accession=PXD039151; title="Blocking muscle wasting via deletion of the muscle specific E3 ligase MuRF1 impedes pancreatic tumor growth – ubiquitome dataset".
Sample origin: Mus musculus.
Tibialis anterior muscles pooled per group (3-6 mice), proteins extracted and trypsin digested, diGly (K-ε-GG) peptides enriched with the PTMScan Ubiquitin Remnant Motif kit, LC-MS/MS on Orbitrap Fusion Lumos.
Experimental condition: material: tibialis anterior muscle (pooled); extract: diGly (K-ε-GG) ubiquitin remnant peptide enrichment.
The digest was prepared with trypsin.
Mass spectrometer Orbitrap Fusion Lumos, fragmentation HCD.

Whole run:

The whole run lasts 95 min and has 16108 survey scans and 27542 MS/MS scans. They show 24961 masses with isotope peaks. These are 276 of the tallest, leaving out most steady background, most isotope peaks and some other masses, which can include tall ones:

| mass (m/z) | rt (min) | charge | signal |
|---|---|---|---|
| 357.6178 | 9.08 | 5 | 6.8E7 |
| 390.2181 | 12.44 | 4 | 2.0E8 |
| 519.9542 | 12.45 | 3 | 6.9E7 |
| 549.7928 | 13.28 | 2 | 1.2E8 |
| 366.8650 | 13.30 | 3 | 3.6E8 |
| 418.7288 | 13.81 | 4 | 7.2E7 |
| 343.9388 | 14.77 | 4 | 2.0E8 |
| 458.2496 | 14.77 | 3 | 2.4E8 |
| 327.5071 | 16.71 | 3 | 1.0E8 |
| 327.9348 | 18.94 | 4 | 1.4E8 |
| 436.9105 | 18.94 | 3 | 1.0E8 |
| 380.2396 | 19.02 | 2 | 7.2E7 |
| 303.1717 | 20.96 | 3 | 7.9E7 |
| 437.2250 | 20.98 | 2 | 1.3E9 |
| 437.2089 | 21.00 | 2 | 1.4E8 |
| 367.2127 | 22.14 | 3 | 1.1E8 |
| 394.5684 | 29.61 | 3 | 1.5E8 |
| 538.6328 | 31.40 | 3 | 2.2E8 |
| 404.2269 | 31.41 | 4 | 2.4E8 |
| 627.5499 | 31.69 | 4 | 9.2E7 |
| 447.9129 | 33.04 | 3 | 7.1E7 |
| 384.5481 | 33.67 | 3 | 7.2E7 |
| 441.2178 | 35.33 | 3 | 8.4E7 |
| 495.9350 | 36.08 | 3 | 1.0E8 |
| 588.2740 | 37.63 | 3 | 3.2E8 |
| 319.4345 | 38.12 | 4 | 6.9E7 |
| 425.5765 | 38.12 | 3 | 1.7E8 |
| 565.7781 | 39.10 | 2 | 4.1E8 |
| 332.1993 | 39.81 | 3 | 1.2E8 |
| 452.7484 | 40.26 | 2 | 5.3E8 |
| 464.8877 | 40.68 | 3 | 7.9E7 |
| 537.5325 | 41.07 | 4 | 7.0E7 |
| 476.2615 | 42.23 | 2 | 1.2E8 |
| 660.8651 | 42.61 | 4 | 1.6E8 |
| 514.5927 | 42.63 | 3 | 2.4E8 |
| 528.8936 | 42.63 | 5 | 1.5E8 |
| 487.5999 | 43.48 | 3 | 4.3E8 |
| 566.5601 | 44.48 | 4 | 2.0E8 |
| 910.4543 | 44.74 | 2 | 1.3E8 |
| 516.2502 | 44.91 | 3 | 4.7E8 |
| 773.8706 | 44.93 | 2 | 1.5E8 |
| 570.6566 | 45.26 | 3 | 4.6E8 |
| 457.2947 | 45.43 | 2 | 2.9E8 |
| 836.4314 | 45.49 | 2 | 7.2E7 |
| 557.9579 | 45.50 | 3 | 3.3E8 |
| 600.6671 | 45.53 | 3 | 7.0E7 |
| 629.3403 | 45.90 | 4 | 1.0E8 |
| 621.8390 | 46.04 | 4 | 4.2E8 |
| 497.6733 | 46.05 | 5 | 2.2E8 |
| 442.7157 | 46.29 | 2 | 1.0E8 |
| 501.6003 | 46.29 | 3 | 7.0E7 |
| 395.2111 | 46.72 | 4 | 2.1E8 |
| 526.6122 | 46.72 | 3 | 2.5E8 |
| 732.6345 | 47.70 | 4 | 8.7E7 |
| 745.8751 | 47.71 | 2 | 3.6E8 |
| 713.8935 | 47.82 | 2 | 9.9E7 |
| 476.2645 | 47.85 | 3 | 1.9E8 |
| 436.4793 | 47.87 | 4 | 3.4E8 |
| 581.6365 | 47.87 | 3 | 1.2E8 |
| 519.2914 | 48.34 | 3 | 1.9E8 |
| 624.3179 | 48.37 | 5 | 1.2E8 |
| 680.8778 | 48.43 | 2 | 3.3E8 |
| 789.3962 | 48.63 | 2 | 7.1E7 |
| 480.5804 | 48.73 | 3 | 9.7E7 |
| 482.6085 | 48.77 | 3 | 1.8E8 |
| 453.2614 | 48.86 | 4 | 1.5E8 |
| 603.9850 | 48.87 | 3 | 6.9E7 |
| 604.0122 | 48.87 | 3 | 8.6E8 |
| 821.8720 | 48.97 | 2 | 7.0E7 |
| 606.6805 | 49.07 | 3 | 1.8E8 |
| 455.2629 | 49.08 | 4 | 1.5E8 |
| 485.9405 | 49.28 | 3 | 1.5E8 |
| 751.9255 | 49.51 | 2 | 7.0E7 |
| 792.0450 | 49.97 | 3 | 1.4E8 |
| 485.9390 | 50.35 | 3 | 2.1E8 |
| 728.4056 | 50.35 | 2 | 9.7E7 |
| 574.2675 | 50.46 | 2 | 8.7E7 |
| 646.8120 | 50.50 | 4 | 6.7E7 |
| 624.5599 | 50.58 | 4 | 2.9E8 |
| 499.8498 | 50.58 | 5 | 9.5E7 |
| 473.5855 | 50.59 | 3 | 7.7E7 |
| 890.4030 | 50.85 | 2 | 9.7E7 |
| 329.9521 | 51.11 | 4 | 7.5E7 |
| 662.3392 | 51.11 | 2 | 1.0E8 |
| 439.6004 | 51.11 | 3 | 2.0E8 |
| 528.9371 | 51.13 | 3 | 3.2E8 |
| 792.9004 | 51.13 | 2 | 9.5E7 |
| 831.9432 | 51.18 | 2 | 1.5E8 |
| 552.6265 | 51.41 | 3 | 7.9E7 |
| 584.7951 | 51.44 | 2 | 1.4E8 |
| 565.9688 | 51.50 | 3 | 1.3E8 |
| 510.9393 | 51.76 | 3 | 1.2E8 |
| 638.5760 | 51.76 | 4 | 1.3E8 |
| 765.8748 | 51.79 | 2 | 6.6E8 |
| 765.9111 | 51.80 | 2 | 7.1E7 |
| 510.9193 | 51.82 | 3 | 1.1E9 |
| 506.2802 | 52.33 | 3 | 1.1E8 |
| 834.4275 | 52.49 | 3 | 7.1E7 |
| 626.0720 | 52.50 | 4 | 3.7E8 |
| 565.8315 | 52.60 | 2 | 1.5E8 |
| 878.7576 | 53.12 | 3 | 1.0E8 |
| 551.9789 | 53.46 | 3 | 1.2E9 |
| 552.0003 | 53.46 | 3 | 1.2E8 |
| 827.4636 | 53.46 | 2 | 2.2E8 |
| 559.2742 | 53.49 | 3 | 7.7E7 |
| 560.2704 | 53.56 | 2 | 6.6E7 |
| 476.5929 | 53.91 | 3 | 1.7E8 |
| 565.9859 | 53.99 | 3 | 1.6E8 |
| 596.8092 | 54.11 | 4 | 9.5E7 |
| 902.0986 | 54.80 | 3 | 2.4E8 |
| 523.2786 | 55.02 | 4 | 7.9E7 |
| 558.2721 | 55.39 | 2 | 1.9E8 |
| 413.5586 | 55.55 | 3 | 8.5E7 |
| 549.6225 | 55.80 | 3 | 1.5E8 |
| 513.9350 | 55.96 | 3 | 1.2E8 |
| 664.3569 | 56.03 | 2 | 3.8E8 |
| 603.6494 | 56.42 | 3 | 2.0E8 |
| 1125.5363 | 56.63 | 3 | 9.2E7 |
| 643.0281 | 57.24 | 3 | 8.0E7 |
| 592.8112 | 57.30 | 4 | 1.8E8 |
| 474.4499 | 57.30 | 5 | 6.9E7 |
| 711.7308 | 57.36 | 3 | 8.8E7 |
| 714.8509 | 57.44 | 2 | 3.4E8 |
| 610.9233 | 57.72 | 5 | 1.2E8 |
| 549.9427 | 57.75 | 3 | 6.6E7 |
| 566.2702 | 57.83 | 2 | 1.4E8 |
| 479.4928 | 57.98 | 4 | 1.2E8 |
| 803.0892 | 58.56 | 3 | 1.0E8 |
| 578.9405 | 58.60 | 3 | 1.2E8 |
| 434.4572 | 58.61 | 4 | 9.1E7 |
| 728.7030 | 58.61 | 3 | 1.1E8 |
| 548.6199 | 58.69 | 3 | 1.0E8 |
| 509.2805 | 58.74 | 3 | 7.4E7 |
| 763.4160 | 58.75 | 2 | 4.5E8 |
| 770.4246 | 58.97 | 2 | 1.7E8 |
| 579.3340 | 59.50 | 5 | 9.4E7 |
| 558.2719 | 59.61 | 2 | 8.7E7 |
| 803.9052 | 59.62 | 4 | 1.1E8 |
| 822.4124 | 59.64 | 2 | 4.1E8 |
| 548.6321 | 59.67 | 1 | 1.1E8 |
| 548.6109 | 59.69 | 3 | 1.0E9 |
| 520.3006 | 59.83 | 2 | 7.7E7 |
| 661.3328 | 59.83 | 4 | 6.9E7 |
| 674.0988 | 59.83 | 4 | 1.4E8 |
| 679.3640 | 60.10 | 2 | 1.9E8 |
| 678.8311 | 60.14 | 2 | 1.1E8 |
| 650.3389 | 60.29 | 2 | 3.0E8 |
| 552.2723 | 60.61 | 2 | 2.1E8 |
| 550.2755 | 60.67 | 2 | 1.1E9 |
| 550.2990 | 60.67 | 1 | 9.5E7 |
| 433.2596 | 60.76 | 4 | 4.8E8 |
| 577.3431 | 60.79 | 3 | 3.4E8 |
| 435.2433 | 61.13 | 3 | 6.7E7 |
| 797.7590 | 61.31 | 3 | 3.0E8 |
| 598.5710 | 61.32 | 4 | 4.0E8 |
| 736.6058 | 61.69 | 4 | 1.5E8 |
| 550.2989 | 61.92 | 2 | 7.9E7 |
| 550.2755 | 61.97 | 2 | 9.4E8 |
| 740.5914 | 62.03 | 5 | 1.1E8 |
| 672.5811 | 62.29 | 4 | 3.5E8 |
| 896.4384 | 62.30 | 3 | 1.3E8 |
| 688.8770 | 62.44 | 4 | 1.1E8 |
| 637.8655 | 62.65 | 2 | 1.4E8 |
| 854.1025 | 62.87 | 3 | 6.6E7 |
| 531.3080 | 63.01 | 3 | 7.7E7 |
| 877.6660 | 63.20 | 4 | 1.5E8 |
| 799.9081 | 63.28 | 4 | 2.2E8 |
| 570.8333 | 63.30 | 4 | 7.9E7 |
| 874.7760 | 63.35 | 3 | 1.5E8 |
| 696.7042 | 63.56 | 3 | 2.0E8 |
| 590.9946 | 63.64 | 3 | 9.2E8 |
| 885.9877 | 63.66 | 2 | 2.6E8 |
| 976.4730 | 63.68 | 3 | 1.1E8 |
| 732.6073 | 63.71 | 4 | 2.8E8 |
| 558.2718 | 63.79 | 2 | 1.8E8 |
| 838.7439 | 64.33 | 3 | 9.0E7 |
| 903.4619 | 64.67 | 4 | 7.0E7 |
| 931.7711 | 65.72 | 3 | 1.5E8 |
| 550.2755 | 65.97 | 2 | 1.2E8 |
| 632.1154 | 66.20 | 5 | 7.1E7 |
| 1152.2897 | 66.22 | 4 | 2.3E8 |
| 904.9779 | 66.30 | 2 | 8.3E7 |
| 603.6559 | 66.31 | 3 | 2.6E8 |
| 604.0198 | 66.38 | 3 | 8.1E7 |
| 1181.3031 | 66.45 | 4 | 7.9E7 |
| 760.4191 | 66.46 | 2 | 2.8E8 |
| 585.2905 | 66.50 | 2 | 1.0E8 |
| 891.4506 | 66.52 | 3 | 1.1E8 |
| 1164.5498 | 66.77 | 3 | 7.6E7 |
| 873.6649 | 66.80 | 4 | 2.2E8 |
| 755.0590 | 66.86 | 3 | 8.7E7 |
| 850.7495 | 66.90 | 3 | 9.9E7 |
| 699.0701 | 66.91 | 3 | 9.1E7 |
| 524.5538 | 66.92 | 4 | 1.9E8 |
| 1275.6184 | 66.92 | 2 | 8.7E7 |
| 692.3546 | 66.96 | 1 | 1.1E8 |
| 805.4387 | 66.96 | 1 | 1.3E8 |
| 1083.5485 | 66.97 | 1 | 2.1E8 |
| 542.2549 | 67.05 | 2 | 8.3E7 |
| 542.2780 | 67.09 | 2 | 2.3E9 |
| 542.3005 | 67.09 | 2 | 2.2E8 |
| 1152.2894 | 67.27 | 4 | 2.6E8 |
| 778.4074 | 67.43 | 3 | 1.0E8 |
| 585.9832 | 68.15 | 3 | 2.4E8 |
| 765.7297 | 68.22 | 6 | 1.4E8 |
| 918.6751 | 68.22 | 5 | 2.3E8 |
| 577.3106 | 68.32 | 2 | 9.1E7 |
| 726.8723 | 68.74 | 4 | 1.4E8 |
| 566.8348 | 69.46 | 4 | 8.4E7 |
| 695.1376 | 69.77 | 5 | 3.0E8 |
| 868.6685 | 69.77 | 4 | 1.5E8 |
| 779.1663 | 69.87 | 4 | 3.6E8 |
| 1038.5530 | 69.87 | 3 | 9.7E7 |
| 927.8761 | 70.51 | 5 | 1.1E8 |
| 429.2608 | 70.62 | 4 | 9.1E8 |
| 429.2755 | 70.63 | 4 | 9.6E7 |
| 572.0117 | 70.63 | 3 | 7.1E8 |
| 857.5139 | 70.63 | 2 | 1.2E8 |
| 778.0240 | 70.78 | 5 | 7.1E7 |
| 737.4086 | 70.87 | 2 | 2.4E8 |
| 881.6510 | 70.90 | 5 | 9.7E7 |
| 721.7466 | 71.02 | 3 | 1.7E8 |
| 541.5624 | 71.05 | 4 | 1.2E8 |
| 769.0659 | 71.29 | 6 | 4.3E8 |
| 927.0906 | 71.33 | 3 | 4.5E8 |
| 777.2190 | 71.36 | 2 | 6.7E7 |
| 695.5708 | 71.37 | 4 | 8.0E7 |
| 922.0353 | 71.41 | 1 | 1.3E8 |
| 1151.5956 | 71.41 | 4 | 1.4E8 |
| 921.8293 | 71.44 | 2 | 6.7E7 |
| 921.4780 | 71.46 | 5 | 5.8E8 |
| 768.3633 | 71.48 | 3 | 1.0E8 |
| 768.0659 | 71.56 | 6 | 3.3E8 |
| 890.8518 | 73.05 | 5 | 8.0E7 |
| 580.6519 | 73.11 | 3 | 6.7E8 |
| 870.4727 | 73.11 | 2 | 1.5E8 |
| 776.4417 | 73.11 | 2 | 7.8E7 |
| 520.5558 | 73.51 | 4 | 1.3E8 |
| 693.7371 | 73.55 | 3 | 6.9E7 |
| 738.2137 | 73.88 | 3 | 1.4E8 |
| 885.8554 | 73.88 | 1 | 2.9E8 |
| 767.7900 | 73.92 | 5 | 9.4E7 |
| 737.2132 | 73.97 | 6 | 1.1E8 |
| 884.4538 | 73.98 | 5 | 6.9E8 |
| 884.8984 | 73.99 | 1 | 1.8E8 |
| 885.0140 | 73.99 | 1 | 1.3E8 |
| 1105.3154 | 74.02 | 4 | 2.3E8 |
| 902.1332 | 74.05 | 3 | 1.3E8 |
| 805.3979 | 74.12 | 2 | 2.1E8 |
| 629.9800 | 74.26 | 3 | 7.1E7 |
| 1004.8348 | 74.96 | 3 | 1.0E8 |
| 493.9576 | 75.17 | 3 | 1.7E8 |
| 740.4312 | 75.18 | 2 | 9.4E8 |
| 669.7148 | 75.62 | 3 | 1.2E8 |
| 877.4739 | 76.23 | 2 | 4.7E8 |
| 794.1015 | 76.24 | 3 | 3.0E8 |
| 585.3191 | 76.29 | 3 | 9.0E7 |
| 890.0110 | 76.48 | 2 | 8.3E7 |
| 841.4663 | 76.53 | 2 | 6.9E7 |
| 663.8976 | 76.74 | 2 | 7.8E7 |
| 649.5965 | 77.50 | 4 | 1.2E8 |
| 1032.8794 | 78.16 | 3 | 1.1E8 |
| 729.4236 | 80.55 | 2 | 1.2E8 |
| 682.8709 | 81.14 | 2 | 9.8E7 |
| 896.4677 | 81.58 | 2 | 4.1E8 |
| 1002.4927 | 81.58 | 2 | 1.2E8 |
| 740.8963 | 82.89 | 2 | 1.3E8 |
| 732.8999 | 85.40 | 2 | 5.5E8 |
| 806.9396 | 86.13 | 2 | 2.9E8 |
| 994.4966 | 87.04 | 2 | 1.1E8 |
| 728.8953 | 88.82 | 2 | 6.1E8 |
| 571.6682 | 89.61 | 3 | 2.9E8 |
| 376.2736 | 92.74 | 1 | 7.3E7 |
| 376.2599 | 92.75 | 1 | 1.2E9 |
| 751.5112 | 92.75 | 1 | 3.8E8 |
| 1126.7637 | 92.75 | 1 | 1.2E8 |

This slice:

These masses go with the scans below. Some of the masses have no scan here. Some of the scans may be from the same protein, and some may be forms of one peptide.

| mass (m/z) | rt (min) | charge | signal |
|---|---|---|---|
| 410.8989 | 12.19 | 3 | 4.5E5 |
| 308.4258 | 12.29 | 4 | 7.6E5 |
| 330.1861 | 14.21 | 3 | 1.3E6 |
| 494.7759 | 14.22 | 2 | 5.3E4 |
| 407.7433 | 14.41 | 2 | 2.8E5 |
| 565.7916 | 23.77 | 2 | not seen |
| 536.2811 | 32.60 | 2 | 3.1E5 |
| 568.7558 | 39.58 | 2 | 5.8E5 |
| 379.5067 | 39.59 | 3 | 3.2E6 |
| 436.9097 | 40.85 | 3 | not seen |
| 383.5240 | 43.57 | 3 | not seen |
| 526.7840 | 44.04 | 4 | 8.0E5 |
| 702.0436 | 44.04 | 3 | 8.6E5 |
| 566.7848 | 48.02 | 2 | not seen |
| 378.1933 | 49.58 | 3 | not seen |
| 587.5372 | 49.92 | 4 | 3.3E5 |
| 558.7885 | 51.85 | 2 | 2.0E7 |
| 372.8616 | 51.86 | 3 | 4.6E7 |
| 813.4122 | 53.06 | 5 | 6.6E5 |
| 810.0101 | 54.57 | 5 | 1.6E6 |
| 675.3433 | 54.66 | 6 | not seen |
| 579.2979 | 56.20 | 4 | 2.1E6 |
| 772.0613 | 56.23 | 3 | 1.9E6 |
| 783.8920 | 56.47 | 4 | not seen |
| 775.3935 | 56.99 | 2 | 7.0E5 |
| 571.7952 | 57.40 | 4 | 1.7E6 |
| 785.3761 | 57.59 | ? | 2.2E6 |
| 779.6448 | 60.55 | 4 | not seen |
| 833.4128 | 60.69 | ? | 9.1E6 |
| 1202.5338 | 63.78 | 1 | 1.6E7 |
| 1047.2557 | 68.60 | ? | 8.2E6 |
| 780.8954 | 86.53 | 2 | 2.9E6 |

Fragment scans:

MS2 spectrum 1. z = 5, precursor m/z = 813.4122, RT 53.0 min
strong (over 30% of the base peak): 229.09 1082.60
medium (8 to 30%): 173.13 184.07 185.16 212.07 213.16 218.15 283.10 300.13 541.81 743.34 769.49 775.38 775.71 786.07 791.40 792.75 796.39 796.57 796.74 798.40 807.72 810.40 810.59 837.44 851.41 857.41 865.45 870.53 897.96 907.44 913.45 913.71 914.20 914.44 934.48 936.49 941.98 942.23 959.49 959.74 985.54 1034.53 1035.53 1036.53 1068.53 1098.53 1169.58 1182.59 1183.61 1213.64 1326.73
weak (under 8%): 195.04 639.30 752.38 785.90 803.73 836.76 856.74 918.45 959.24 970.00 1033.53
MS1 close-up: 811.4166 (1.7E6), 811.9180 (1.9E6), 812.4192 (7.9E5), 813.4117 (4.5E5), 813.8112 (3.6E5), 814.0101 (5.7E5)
Fragment ions: 218.15: y2+ +AK | 769.49: y7+ | 870.53: y8+ +T | 985.54: y9+ +D | 1082.60: y10+ +P | 541.81: y10++ | 1213.64: y11+ +M | 1326.73: y12+ +I | 1183.61: y30+++ | 229.09: b2+ +NN | 300.13: b3+ +A | 1098.53: b28+++ | 212.07: b2-NH3+ | 283.10: b3-NH3+ | 639.30: int. PDTPEV
Interpretation: NNAITM(ox)NHHLYTEAWNKDKTTVHIMPDTPEVILAK isolated at M+1 (0.70); or NNAITMNHHLYTEAW(ox)NKDKTTVHIMPDTPEVILAK isolated at M+1 (0.10)
Protein: Nebulin (Neb, A0A571BF58), if the peptide is right

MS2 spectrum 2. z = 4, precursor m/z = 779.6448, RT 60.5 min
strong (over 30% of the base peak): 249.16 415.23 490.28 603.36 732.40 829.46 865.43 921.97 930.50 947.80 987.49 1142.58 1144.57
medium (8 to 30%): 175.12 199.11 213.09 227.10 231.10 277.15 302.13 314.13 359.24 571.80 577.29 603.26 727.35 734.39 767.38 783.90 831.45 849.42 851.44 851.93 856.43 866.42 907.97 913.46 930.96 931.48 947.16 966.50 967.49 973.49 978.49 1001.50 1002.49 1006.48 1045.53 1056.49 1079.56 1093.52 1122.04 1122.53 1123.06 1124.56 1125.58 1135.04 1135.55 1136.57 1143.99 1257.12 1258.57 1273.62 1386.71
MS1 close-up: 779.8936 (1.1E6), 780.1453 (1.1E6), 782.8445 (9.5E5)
Fragment ions: 175.12: y1+ +R | 359.24: y3+ +LA | 490.28: y4+ +M | 603.36: y5+ +I | 732.40: y6+ +E | 829.46: y7+ +P | 415.23: y7++ | 930.50: y8+ +T | 1045.53: y9+ +D | 1142.58: y10+ +P | 571.80: y10++ | 1273.62: y11+ +M | 1386.71: y12+ +I | 913.46: y23+++ | 947.16: y24+++ +T | 1001.50: y25+++ +Y | 277.15: b2+ +LY | 865.43: b14++ | 577.29: b14+++ | 921.97: b15++ +I | 987.49: b16++ +M | 1093.52: b18++ +PD | 1257.12: b21++ +TPE | 1124.56: y10-H2O+ | 1125.58: y10-NH3+ | 856.43: b14-H2O++ | 978.49: b16-H2O++ | 1135.04: b19-H2O++ | 1135.55: b19-NH3++ | 249.16: a2+ | 199.11: int. TP | 213.09: int. PD | 227.10: int. PE | 231.10: int. TE | 302.13: int. TEA | 314.13: int. PDT
Interpretation: LYTEAWDKDKTQIHIMPDTPEIMLAR (0.99)
Protein: Nebulin (Neb, A0A571BF58)

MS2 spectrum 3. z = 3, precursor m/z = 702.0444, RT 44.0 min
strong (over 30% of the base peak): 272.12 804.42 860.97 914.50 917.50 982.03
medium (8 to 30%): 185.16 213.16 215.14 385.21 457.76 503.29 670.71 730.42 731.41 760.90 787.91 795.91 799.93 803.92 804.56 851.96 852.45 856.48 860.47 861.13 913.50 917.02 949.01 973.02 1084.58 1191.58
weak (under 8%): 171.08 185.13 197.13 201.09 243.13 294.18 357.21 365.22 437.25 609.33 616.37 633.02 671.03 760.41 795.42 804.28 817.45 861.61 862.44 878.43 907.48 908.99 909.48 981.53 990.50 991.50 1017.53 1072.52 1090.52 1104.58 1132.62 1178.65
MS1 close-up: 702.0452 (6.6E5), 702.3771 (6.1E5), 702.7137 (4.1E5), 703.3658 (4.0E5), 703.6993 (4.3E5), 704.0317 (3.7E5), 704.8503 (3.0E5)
Fragment ions: 294.18: y2+ +FK | 730.42: y6+ | 760.41: y12++ | 803.92: y13++ +S | 860.47: y14++ +L | 981.53: y16++ +EI | 272.12: b3+ +AAE | 385.21: b4+ +I | 795.42: y13-NH3++ | 851.96: y14-NH3++ | 973.02: y16-NH3++ | 909.48: b9-H2O+ | 357.21: a4+ | 795.91: y13-NH3++ 13C | 852.45: y14-NH3++ 13C
Interpretation: AAEILSDNIYRQPPNKFK (0.90)
Protein: Nebulin (Neb, A0A571BF58)

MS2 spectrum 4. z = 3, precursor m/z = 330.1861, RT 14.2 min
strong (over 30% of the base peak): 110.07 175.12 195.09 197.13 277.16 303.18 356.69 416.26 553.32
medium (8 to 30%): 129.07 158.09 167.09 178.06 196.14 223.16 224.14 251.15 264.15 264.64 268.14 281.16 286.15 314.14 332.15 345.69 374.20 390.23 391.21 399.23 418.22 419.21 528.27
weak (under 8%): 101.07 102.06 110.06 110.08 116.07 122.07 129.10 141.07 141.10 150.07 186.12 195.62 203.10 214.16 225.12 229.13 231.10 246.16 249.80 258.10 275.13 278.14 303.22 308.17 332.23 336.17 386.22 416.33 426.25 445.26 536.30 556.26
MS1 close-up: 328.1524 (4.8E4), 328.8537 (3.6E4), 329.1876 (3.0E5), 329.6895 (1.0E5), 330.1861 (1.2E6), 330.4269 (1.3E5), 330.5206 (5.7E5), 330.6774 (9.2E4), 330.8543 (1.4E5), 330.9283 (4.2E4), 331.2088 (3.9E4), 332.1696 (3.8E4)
Fragment ions: 175.12: y1+ +R | 246.16: y2+ +A | 303.18: y3+ +G | 416.26: y4+ +I | 553.32: y5+ +H | 277.16: y5++ | 345.69: y6++ +H | 374.20: y7++ +G | 249.80: y7+++ | 158.09: y1-NH3+ | 229.13: y2-NH3+ | 286.15: y3-NH3+ | 399.23: y4-NH3+ | 536.30: y5-NH3+ | 224.14: b2-H2O+ | 225.12: b2-NH3+ | 281.16: b3-H2O+ | 418.22: b4-H2O+ | 419.21: b4-NH3+ | 556.26: b5-NH3+ | 278.14: b5-H2O++ | 101.07: a1+ | 214.16: a2+ | 129.07: int. GA | 167.09: int. GH-CO | 195.09: int. GH | 223.16: int. HI-CO | 251.15: int. HI | 275.13: int. HH | 308.17: int. LGH | 332.15: int. GHH | 110.07: immonium H
Interpretation: QLGHHIGAR (0.99)
Protein: Nebulin (Neb, A0A571BF58)

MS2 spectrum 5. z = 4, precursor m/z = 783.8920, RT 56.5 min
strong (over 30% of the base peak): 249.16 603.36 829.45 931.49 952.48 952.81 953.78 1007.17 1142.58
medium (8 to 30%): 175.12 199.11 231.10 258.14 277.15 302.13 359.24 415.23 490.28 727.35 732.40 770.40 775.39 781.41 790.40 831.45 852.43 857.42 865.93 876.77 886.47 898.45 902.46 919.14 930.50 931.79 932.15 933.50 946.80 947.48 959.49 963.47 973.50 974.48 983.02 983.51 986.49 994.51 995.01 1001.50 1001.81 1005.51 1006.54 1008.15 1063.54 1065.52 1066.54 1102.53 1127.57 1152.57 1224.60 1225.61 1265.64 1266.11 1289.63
Relative to scan 2, this peptide measures about 16.99 Da heavier. The peaks in common include scan 2's y3+, y4+, y5+, y6+, y7+, y7++, y8+ and y10+. Shifted by that mass, divided by the ion's charge: that scan's y23+++ to 919.14, y24+++ to 952.81, y25+++ to 1007.17.
Fragment ions: 175.12: y1+ +R | 359.24: y3+ +LA | 490.28: y4+ +M | 603.36: y5+ +I | 732.40: y6+ +E | 829.45: y7+ +P | 415.23: y7++ | 930.50: y8+ +T | 1142.58: y10+ +PD | 1289.63: y11+ +M(ox) | 770.40: y13++ +HI | 1063.54: y18++ | 1127.57: y19++ +K | 790.40: y20+++ +D | 852.43: y21+++ +W | 919.14: y23+++ +EA | 952.81: y24+++ +T | 1007.17: y25+++ +Y | 277.15: b2+ +LY | 865.93: b14++ | 1152.57: b19++ | 857.42: b14-NH3++ | 249.16: a2+ | 199.11: int. TP | 231.10: int. TE | 302.13: int. TEA
Interpretation: LYTEAWDKDKTQ(deam)IHIM(ox)PDTPEIMLAR (0.85); or LYTEAWDKDKTQIHIM(ox)PDTPEIMLAR isolated at M+1 (0.05)
Protein: Nebulin (Neb, A0A571BF58)

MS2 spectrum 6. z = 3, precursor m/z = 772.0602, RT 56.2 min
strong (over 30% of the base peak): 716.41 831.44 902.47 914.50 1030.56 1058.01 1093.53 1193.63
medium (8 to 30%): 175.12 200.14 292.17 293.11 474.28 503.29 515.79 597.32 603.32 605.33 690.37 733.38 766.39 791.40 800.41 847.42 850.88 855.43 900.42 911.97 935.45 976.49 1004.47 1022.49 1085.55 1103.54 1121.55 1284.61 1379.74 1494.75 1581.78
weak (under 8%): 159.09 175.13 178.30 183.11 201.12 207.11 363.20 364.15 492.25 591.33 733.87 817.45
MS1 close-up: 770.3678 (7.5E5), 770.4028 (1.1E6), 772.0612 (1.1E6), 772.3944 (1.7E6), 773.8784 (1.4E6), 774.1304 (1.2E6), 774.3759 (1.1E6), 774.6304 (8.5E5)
Fragment ions: 175.12: y1+ +R | 474.28: y3+ +WL | 603.32: y4+ +E | 716.41: y5+ +L | 831.44: y6+ +D | 902.47: y7+ +A | 1030.56: y8+ +K | 515.79: y8++ | 1193.63: y9+ +Y | 597.32: y9++ | 1379.74: y11+ +SV | 690.37: y11++ | 1494.75: y12+ +D | 1581.78: y13+ +S | 791.40: y13++ | 855.43: y14++ +Q | 911.97: y15++ +L | 976.49: y16++ +E | 1058.01: y17++ +Y | 1093.53: y18++ +A | 200.14: b2+ +KA | 363.20: b3+ +Y | 492.25: b4+ +E | 605.33: b5+ +L | 733.38: b6+ +Q | 935.45: b8+ +SD | 1022.49: b9+ +S | 1121.55: b10+ +V | 1284.61: b11+ +Y | 183.11: b2-NH3+ | 1004.47: b9-H2O+ | 1103.54: b10-H2O+ | 733.87: b13-NH3++ | 847.42: b15-H2O++ | 766.39: p-NH3+++ | 292.17: int. YK | 293.11: int. YE | 364.15: int. AYE | 159.09: immonium W
Interpretation: KAYELQSDSVYKADLEWLR (0.99)
Protein: Nebulin (Neb, A0A571BF58)

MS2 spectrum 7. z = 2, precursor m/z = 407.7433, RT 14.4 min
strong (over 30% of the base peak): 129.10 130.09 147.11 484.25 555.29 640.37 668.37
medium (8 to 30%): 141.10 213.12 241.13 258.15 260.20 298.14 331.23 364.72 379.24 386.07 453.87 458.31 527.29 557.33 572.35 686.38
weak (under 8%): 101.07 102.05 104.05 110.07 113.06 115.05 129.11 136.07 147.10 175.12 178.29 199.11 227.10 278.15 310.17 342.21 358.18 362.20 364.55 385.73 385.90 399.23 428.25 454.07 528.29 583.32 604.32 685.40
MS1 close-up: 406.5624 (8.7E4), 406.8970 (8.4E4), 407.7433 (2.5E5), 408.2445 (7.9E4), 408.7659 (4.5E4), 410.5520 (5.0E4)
Fragment ions: 147.11: y1+ +K | 260.20: y2+ +L | 331.23: y3+ +A | 557.33: y5+ +PE | 258.15: b2+ +TR | 484.25: b4+ +PE | 555.29: b5+ +A | 278.15: b5++ | 668.37: b6+ +L | 129.10: y1-H2O+ | 130.09: y1-NH3+ | 241.13: b2-NH3+ | 527.29: a5+ | 640.37: a6+ | 199.11: int. PE-CO | 227.10: int. PE | 298.14: int. PEA | 102.05: immonium E
Interpretation: TRPEALK (0.95)
Protein: Nebulin (Neb, A0A571BF58)

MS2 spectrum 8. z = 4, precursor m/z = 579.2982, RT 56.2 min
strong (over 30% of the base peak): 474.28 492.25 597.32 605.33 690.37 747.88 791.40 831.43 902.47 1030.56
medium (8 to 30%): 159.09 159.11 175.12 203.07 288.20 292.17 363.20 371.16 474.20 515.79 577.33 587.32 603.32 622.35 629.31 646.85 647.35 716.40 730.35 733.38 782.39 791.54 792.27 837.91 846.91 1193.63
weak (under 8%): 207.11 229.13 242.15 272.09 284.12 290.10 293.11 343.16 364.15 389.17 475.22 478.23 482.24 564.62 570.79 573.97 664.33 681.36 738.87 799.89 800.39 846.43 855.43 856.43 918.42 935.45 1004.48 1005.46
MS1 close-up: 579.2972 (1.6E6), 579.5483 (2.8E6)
Same neutral mass as scan 6, at another charge and at about the same time. The peaks in common include scan 6's y7+, y8+, y8++, y9+, y9++, y11++, y13++ and y14++.
Fragment ions: 175.12: y1+ +R | 288.20: y2+ +L | 474.28: y3+ +W | 603.32: y4+ +E | 716.40: y5+ +L | 831.43: y6+ +D | 902.47: y7+ +A | 1030.56: y8+ +K | 515.79: y8++ | 1193.63: y9+ +Y | 597.32: y9++ | 646.85: y10++ +V | 690.37: y11++ +S | 747.88: y12++ +D | 791.40: y13++ +S | 855.43: y14++ +Q | 363.20: b3+ +KAY | 492.25: b4+ +E | 605.33: b5+ +L | 733.38: b6+ +Q | 935.45: b8+ +SD | 799.89: b14++ | 856.43: b15++ +L | 229.13: y3-NH3++ | 681.36: y11-H2O++ | 738.87: y12-H2O++ | 782.39: y13-H2O++ | 846.43: y14-H2O++ | 846.91: y14-NH3++ | 475.22: b4-NH3+ | 587.32: b5-H2O+ | 918.42: b8-NH3+ | 1004.48: b9-H2O+ | 1005.46: b9-NH3+ | 203.07: int. SD | 242.15: int. LQ | 272.09: int. SDS-H2O | 290.10: int. SDS | 292.17: int. YK | 293.11: int. YE | 364.15: int. AYE | 389.17: int. SDSV | 478.23: int. YKAD | 159.09: immonium W | 647.35: y10++ 13C | 800.39: b14++ 13C
Interpretation: KAYELQSDSVYKADLEWLR (0.99)
Protein: Nebulin (Neb, A0A571BF58)

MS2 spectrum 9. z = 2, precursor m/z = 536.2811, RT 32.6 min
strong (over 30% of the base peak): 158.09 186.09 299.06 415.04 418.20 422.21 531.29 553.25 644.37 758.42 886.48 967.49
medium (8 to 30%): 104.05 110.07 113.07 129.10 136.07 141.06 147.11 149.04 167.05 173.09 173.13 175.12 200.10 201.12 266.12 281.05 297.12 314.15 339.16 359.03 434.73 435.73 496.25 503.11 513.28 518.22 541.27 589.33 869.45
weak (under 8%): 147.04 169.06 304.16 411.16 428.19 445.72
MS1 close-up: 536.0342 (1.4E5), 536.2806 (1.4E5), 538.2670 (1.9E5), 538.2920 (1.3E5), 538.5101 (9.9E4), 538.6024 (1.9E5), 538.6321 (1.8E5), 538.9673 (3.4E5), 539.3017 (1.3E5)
Fragment ions: 175.12: y1+ +R | 304.16: y2+ +E | 418.20: y3+ +N | 531.29: y4+ +L | 644.37: y5+ +L | 758.42: y6+ +N | 886.48: y7+ +Q | 186.09: b2+ +NA | 314.15: b3+ +Q | 428.19: b4+ +N | 541.27: b5+ +L | 513.28: y4-H2O+ | 869.45: y7-NH3+ | 434.73: y7-H2O++ | 169.06: b2-NH3+ | 297.12: b3-NH3+ | 411.16: b4-NH3+ | 158.09: a2+ | 200.10: int. AQ
Interpretation: NAQNLLNER (0.99)
Protein: Nebulin (Neb, A0A571BF58)

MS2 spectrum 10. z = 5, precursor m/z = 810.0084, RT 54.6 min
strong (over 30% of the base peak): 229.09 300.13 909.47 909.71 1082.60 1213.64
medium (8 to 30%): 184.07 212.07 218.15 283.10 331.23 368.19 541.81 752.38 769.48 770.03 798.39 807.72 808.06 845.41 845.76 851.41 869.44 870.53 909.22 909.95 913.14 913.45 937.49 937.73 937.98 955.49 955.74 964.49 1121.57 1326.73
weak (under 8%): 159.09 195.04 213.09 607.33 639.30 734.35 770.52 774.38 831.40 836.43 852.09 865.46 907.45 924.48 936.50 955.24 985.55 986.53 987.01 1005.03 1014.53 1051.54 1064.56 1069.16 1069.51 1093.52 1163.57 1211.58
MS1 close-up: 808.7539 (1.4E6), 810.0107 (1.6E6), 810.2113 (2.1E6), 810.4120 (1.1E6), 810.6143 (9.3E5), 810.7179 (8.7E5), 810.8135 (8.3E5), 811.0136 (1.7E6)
Fragment ions: 218.15: y2+ +AK | 331.23: y3+ +L | 769.48: y7+ | 870.53: y8+ +T | 985.55: y9+ +D | 1082.60: y10+ +P | 541.81: y10++ | 1213.64: y11+ +M | 607.33: y11++ | 1326.73: y12+ +I | 913.14: y24+++ | 229.09: b2+ +NN | 300.13: b3+ +A | 212.07: b2-NH3+ | 283.10: b3-NH3+ | 639.30: int. PDTPEV | 159.09: immonium W
Interpretation: NNAITMNHHLYTEAWNKDKTTVHIMPDTPEVILAK (0.90)
Protein: Nebulin (Neb, A0A571BF58)

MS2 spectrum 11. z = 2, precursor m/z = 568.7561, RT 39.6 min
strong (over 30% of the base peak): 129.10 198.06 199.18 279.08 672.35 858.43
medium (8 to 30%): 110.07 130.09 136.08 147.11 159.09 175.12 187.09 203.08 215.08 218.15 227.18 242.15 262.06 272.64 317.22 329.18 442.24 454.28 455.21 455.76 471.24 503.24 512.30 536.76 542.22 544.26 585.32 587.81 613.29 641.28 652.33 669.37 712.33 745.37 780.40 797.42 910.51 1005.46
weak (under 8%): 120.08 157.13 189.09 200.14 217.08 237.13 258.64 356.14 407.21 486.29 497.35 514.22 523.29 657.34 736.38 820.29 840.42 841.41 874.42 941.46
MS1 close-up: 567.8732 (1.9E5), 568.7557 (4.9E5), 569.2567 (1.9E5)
Fragment ions: 147.11: y1+ +K | 218.15: y2+ +A | 317.22: y3+ +V | 454.28: y4+ +H | 585.32: y5+ +M | 672.35: y6+ +S | 858.43: y7+ +W | 1005.46: y8+ +M(ox) | 503.24: y8++ | 279.08: b2+ +MM(ox) | 820.29: b6+ | 129.10: y1-H2O+ | 130.09: y1-NH3+ | 200.14: y2-H2O+ | 840.42: y7-H2O+ | 841.41: y7-NH3+ | 471.24: y8-CH4SO++ | 215.08: b2-CH4SO+ | 536.76: p-CH4SO++ | 356.14: int. SMH | 455.21: int. SMHV | 542.22: int. WSMH | 110.07: immonium H | 159.09: immonium W
Interpretation: MM(ox)WSMHVAK (0.98)
Protein: Nebulin (Neb, A0A571BF58)

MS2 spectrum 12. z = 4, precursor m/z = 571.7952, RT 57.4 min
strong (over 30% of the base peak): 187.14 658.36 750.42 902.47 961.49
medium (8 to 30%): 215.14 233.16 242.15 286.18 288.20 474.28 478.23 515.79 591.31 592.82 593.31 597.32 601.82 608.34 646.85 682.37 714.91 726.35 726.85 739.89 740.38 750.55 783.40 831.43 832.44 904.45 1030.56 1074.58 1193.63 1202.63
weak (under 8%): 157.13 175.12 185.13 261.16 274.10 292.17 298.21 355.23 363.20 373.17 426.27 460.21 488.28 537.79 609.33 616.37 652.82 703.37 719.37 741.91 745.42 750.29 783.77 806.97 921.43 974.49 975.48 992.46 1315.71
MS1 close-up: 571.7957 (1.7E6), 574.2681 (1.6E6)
Fragment ions: 175.12: y1+ +R | 288.20: y2+ +L | 474.28: y3+ +W | 831.43: y6+ +DLE | 902.47: y7+ +A | 1030.56: y8+ +K | 515.79: y8++ | 1193.63: y9+ +Y | 597.32: y9++ | 646.85: y10++ +V | 682.37: y11++ +A | 739.89: y12++ +D | 783.40: y13++ +S | 961.49: y16++ +DLQ | 363.20: b3+ +KAY | 478.23: b4+ +D | 591.31: b5+ +L | 719.37: b6+ +Q | 921.43: b8+ +SD | 992.46: b9+ +A | 460.21: b4-H2O+ | 274.10: int. SDA | 373.17: int. SDAV
Interpretation: KAYDLQSDAVYKADLEWLR (0.99)
Protein: Nebulin (Neb, A0A571BF58)
Further peaks fit a co-eluting peptide: TLAILQIESEKAELR, charge 3, m/z 572.00; its peaks: 215.14: b2+ | 286.18: b3+ | 488.28: y4+ | 616.37: y5+ | 745.42: y6+ | 1074.58: y9+ | 1202.63: y10+

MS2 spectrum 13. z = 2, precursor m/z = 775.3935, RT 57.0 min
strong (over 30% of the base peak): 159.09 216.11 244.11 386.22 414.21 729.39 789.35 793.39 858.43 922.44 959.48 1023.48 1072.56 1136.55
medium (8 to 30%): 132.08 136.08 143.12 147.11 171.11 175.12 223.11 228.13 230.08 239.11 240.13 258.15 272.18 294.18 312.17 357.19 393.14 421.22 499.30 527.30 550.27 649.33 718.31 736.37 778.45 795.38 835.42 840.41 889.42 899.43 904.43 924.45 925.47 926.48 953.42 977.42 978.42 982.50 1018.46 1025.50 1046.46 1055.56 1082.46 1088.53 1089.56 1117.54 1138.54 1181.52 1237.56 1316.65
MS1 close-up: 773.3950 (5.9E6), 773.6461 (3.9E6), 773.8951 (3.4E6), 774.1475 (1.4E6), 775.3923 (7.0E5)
Fragment ions: 175.12: y1+ +R | 421.22: y3+ +VM(ox) | 550.27: y4+ +E | 649.33: y5+ +V | 736.37: y6+ +S | 793.39: y7+ +G | 922.44: y8+ +E | 1023.48: y9+ +T | 1136.55: y10+ +L | 171.11: b2+ +GI | 228.13: b3+ +G | 414.21: b4+ +W | 527.30: b5+ +L | 729.39: y7-CH4SO+ | 858.43: y8-CH4SO+ | 904.43: y8-H2O+ | 959.48: y9-CH4SO+ | 1072.56: y10-CH4SO+ | 982.50: b10-H2O+ | 143.12: a2+ | 386.22: a4+ | 499.30: a5+ | 357.19: int. IGW | 159.09: immonium W
Interpretation: GIGWLTEGSVEVM(ox)R (0.90)
Protein: Nebulin (Neb, A0A571BF58)

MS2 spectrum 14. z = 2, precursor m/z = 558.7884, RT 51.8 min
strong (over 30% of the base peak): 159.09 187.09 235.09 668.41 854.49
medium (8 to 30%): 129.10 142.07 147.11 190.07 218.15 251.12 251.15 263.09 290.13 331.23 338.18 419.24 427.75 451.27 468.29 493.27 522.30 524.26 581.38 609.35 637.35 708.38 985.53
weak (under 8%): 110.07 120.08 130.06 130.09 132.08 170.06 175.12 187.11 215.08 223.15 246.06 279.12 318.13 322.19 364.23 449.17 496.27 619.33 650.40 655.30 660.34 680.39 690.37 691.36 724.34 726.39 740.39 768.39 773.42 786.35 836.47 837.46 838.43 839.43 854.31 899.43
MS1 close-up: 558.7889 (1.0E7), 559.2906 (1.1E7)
Fragment ions: 147.11: y1+ +K | 218.15: y2+ +A | 331.23: y3+ +I | 468.29: y4+ +H | 581.38: y5+ +L | 668.41: y6+ +S | 854.49: y7+ +W | 427.75: y7++ | 985.53: y8+ +M | 493.27: y8++ | 263.09: b2+ +MM | 449.17: b3+ +W | 786.35: b6+ +SLH | 899.43: b7+ +I | 129.10: y1-H2O+ | 130.09: y1-NH3+ | 451.27: y4-NH3+ | 650.40: y6-H2O+ | 836.47: y7-H2O+ | 837.46: y7-NH3+ | 419.24: y7-NH3++ | 235.09: a2+ | 223.15: int. LH-CO | 251.15: int. LH | 290.13: int. MW-CO | 318.13: int. MW | 322.19: int. HIA | 338.18: int. SLH | 364.23: int. LHI | 524.26: int. WSLH | 110.07: immonium H | 159.09: immonium W
Interpretation: MMWSLHIAK (0.99)
Protein: Nebulin (Neb, A0A571BF58)

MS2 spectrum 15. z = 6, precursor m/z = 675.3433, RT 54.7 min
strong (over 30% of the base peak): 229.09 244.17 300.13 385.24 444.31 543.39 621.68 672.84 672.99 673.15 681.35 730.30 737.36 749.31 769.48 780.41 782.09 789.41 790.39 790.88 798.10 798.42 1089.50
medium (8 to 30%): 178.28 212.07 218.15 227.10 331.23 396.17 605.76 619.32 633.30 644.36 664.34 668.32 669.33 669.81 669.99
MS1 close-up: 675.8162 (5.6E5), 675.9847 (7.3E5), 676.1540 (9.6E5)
Fragment ions: 218.15: y2+ +AK | 331.23: y3+ +L | 444.31: y4+ +I | 543.39: y5+ +V | 769.48: y7+ +PE | 385.24: y7++ | 229.09: b2+ +NN | 300.13: b3+ +A | 212.07: b2-NH3+
Interpretation: NNAITMNHHLYTEAWNKDKTTVHIMPDTPEVILAK isolated at M+1 (0.45); or NNAITMNHHLYTEAWN(deam)KDKTTVHIMPDTPEVILAK (0.05); or NNAITMN(deam)HHLYTEAWNKDKTTVHIMPDTPEVILAK (0.05)
Protein: Nebulin (Neb, A0A571BF58), if the peptide is right

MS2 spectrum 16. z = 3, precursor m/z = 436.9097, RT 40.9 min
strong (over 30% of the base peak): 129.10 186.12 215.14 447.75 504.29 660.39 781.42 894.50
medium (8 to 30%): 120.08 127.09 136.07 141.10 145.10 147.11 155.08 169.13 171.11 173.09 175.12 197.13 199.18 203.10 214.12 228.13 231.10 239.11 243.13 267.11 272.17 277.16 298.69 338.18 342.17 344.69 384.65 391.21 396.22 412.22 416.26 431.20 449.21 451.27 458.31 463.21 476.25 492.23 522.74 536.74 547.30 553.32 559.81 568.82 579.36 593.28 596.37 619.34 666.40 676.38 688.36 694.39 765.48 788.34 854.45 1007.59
Fragment ions: 175.12: y1+ +R | 338.18: y2+ +Y | 451.27: y3+ +I | 579.36: y4+ +K | 694.39: y5+ +D | 781.42: y6+ +S | 391.21: y6++ | 894.50: y7+ +L | 447.75: y7++ | 1007.59: y8+ +I | 504.29: y8++ | 568.82: y9++ +E | 619.34: y10++ +T | 173.09: b2+ +AT | 676.38: y5-H2O+ | 559.81: y9-H2O++ | 155.08: b2-H2O+ | 145.10: a2+ | 203.10: int. TE-CO | 215.14: int. EI-CO | 231.10: int. TE | 243.13: int. EI | 136.07: immonium Y
Interpretation: ATEILSDKIYR (0.99)
Protein: Nebulin (Neb, A0A571BF58)

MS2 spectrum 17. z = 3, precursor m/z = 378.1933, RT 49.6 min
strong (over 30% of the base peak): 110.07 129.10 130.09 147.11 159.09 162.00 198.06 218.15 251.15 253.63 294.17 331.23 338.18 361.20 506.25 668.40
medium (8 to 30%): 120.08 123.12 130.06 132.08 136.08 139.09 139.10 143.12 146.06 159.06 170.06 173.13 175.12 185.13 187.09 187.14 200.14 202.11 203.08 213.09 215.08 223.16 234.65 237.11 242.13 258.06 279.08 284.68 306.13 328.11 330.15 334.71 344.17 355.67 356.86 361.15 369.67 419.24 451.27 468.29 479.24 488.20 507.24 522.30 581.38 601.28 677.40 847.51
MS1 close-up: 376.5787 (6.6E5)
Relative to scan 14, the neutral mass is about 16.00 Da heavier. Shared peaks include scan 14's y1+, y2+, y3+, y4+, y5+ and y6+. Moved by the same mass: scan 14's b2+ to 279.08.
Fragment ions: 147.11: y1+ +K | 218.15: y2+ +A | 331.23: y3+ +I | 468.29: y4+ +H | 234.65: y4++ | 581.38: y5+ +L | 668.40: y6+ +S | 334.71: y6++ | 279.08: b2+ +M(ox)M | 129.10: y1-H2O+ | 130.09: y1-NH3+ | 200.14: y2-H2O+ | 451.27: y4-NH3+ | 419.24: y7-NH3++ | 215.08: b2-CH4SO+ | 488.20: b4-CH4SO+ | 601.28: b5-CH4SO+ | 356.86: p-CH4SO+++ | 338.18: int. SLH | 110.07: immonium H | 159.09: immonium W
Interpretation: M(ox)MWSLHIAK (0.65); or MM(ox)WSLHIAK (0.35)
Protein: Nebulin (Neb, A0A571BF58)

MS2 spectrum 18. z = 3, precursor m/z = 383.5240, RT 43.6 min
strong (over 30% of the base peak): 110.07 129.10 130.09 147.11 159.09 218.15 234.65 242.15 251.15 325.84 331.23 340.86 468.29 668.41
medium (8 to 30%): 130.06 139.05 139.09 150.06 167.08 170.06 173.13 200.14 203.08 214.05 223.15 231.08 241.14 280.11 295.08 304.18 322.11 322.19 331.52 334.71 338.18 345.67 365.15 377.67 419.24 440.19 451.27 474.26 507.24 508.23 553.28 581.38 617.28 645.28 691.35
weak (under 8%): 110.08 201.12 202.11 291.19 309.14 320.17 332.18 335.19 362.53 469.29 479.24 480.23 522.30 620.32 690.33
Compared with scan 14, the neutral mass is about 31.99 Da heavier. The peaks in common include scan 14's y1+, y2+, y3+, y4+, y5+ and y6+. Shifted by that mass: that scan's b2+ to 295.08.
Fragment ions: 147.11: y1+ +K | 218.15: y2+ +A | 331.23: y3+ +I | 468.29: y4+ +H | 234.65: y4++ | 581.38: y5+ +L | 291.19: y5++ | 668.41: y6+ +S | 334.71: y6++ | 295.08: b2+ +M(ox)M(ox) | 129.10: y1-H2O+ | 130.09: y1-NH3+ | 200.14: y2-H2O+ | 201.12: y2-NH3+ | 451.27: y4-NH3+ | 419.24: y7-NH3++ | 231.08: b2-CH4SO+ | 223.15: int. LH-CO | 251.15: int. LH | 320.17: int. SLH-H2O | 322.19: int. HIA | 338.18: int. SLH | 110.07: immonium H | 159.09: immonium W
Interpretation: M(ox)M(ox)WSLHIAK (0.99)
Protein: Nebulin (Neb, A0A571BF58)

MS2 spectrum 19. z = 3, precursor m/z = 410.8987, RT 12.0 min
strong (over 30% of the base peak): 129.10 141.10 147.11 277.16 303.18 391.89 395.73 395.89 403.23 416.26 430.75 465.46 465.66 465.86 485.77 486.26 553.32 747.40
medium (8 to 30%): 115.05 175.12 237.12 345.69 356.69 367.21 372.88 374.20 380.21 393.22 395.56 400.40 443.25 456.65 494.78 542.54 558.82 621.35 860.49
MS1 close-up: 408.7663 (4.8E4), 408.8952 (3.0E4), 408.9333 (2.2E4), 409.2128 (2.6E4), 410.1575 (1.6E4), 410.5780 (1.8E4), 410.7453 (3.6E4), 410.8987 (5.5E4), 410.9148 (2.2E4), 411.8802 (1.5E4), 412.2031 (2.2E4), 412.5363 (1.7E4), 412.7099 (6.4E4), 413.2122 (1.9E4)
Relative to scan 4, this peptide measures about 242.14 Da heavier. The peaks in common include that scan's y1+, y3+, y4+, y5+, y5++, y6++ and y7++.
Fragment ions: 175.12: y1+ +R | 303.18: y3+ +GA | 416.26: y4+ +I | 553.32: y5+ +H | 277.16: y5++ | 345.69: y6++ +H | 747.40: y7+ +G | 374.20: y7++ | 860.49: y8+ +L | 430.75: y8++ | 494.78: y9++ +Q | 486.26: y9-NH3++
Interpretation: K(gg)QLGHHIGAR (0.99)
Protein: Nebulin (Neb, A0A571BF58)

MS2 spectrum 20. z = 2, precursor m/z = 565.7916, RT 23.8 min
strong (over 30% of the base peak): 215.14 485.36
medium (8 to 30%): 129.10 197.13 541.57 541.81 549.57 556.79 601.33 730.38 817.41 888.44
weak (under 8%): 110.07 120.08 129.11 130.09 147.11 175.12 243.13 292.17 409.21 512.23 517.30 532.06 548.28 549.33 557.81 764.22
Fragment ions: 147.11: y1+ +K | 601.33: y4+ +YKY | 817.41: y6+ +SE | 409.21: y6++ | 888.44: y7+ +A | 243.13: b2+ +EI | 129.10: y1-H2O+ | 130.09: y1-NH3+ | 292.17: y2-H2O+ | 512.23: b5-H2O+ | 215.14: a2+ | 556.79: p-H2O++
Interpretation: EIASEYKYK (0.99)
Protein: Nebulin (Neb, A0A571BF58)

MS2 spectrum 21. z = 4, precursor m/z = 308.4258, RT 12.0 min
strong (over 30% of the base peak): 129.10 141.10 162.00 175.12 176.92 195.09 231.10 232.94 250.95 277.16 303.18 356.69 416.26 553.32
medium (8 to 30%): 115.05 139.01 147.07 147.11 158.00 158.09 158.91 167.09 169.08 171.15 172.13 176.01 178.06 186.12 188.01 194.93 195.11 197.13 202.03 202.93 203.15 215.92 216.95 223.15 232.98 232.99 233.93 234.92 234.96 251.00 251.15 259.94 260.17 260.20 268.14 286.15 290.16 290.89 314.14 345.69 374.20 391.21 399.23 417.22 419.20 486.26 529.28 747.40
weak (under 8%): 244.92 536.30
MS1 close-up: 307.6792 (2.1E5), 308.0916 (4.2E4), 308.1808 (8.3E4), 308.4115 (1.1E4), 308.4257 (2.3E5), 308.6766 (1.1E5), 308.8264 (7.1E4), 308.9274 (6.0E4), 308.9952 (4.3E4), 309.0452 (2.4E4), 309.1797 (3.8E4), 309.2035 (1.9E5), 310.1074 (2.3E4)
The same neutral mass as scan 19, at another charge and at about the same time. Recurring here: scan 19's y1+, y3+, y4+, y5+, y5++, y6++, y7+ and y7++.
Fragment ions: 175.12: y1+ +R | 303.18: y3+ +GA | 416.26: y4+ +I | 553.32: y5+ +H | 277.16: y5++ | 345.69: y6++ +H | 747.40: y7+ +G | 374.20: y7++ | 158.09: y1-NH3+ | 286.15: y3-NH3+ | 399.23: y4-NH3+ | 536.30: y5-NH3+ | 486.26: y9-NH3++
Interpretation: K(gg)QLGHHIGAR (0.99)
Protein: Nebulin (Neb, A0A571BF58)

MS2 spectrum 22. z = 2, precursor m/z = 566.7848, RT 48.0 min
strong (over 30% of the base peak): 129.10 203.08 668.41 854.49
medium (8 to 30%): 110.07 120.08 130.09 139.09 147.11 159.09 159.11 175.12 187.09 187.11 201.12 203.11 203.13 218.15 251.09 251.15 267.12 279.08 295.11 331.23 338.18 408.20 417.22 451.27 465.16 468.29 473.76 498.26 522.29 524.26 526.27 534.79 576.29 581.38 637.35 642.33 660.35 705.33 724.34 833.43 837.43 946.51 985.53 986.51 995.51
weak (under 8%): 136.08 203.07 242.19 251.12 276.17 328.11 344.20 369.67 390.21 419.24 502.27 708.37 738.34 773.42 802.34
Against scan 18, the neutral mass is about 16.00 Da lighter. The peaks in common include that scan's y1+, y2+, y3+, y4+, y5+ and y6+. Moved by the same mass: scan 18's b2+ to 279.08.
Fragment ions: 147.11: y1+ +K | 218.15: y2+ +A | 331.23: y3+ +I | 468.29: y4+ +H | 581.38: y5+ +L | 668.41: y6+ +S | 854.49: y7+ +W | 985.53: y8+ +M | 279.08: b2+ +M(ox)M | 465.16: b3+ +W | 802.34: b6+ +SLH | 129.10: y1-H2O+ | 130.09: y1-NH3+ | 201.12: y2-NH3+ | 451.27: y4-NH3+ | 419.24: y7-NH3++ | 738.34: b6-CH4SO+ | 251.09: a2+ | 534.79: p-CH4SO++ | 338.18: int. SLH | 524.26: int. WSLH | 110.07: immonium H | 159.09: immonium W
Interpretation: M(ox)MWSLHIAK (0.95); or MM(ox)WSLHIAK (0.05)
Protein: Nebulin (Neb, A0A571BF58)

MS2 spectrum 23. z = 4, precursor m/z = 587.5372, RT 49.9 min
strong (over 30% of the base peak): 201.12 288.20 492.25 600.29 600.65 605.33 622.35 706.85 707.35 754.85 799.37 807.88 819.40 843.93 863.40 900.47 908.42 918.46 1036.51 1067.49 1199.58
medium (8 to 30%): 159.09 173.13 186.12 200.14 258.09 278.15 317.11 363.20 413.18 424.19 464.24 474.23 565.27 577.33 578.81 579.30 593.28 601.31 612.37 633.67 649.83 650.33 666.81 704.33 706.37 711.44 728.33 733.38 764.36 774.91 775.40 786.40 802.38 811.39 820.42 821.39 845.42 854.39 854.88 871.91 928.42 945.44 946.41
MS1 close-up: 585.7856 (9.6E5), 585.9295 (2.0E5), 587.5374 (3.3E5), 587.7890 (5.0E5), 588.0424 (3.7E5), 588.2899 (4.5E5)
Fragment ions: 278.15: y2+ +MK | 464.24: y3+ +W | 593.28: y4+ +E | 706.37: y5+ +L | 821.39: y6+ +D | 908.42: y7+ +S | 1036.51: y8+ +K | 1199.58: y9+ +Y | 600.29: y9++ | 649.83: y10++ +V | 706.85: y11++ +N | 764.36: y12++ +D | 807.88: y13++ +S | 871.91: y14++ +Q | 200.14: b2+ +KA | 363.20: b3+ +Y | 492.25: b4+ +E | 605.33: b5+ +L | 733.38: b6+ +Q | 820.42: b7+ +S | 799.37: y13-NH3++ | 863.40: y14-NH3++ | 474.23: b4-H2O+ | 577.33: a5+ | 317.11: int. SDN | 159.09: immonium W | 650.33: y10++ 13C | 707.35: y11++ 13C
Interpretation: KAYELQSDNVYKSDLEWMK (0.99)
Protein: Nebulin (Neb, A0A571BF58)

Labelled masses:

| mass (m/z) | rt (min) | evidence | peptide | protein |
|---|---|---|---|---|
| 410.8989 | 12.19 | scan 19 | K(gg)QLGHHIGAR | Neb |
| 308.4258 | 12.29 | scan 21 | K(gg)QLGHHIGAR | Neb |
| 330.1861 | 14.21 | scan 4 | QLGHHIGAR | Neb |
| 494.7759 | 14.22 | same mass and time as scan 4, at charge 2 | QLGHHIGAR | Neb |
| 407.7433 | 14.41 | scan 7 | TRPEALK | Neb |
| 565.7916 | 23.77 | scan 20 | EIASEYKYK | Neb |
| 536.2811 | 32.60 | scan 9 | NAQNLLNER | Neb |
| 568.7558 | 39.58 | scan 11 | MM(ox)WSMHVAK | Neb |
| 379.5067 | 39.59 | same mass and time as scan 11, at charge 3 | MM(ox)WSMHVAK | Neb |
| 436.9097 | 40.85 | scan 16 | ATEILSDKIYR | Neb |
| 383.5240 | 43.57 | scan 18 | M(ox)M(ox)WSLHIAK | Neb |
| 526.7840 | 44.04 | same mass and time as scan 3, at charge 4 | AAEILSDNIYRQPPNKFK | Neb |
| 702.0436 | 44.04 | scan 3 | AAEILSDNIYRQPPNKFK | Neb |
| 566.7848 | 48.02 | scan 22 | M(ox)MWSLHIAK (site uncertain) | Neb |
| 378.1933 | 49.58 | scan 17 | M(ox)MWSLHIAK (site uncertain) | Neb |
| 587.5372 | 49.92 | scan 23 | KAYELQSDNVYKSDLEWMK | Neb |
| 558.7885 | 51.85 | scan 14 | MMWSLHIAK | Neb |
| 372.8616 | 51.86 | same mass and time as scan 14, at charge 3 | MMWSLHIAK | Neb |
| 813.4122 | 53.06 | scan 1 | NNAITM(ox)NHHLYTEAWNKDKTTVHIMPDTPEVILAK isolated at M+1 (uncertain) | Neb, if the peptide is right |
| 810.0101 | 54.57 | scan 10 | NNAITMNHHLYTEAWNKDKTTVHIMPDTPEVILAK | Neb |
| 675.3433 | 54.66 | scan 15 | NNAITMNHHLYTEAWNKDKTTVHIMPDTPEVILAK isolated at M+1 (only a guess) | Neb, if the peptide is right |
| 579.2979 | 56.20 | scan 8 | KAYELQSDSVYKADLEWLR | Neb |
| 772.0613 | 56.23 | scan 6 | KAYELQSDSVYKADLEWLR | Neb |
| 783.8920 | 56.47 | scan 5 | LYTEAWDKDKTQ(deam)IHIM(ox)PDTPEIMLAR | Neb |
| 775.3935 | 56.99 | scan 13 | GIGWLTEGSVEVM(ox)R | Neb |
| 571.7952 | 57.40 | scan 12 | KAYDLQSDAVYKADLEWLR | Neb |
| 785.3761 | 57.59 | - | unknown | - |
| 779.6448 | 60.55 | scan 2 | LYTEAWDKDKTQIHIMPDTPEIMLAR | Neb |
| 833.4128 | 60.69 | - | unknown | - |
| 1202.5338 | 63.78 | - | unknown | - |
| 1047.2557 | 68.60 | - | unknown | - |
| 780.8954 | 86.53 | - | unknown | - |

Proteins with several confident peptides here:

- Scans 2, 3, 4, 5, 6, 7, 8, 9, 10, 11, 12, 13, 14, 16, 17, 18, 19, 20, 21, 22 and 23: 15 peptides of Nebulin (Neb, A0A571BF58). These scans cover residues 2539-2547, 2552-2561, 2569-2577, 2708-2742, 2919-2929, 2960-2985, 3162-3179, 3541-3549, 3855-3873, 4098-4116, 4145-4151, 4341-4373 and 4376-4384 of its 7523 residues. Scans 1 and 15 may belong here too.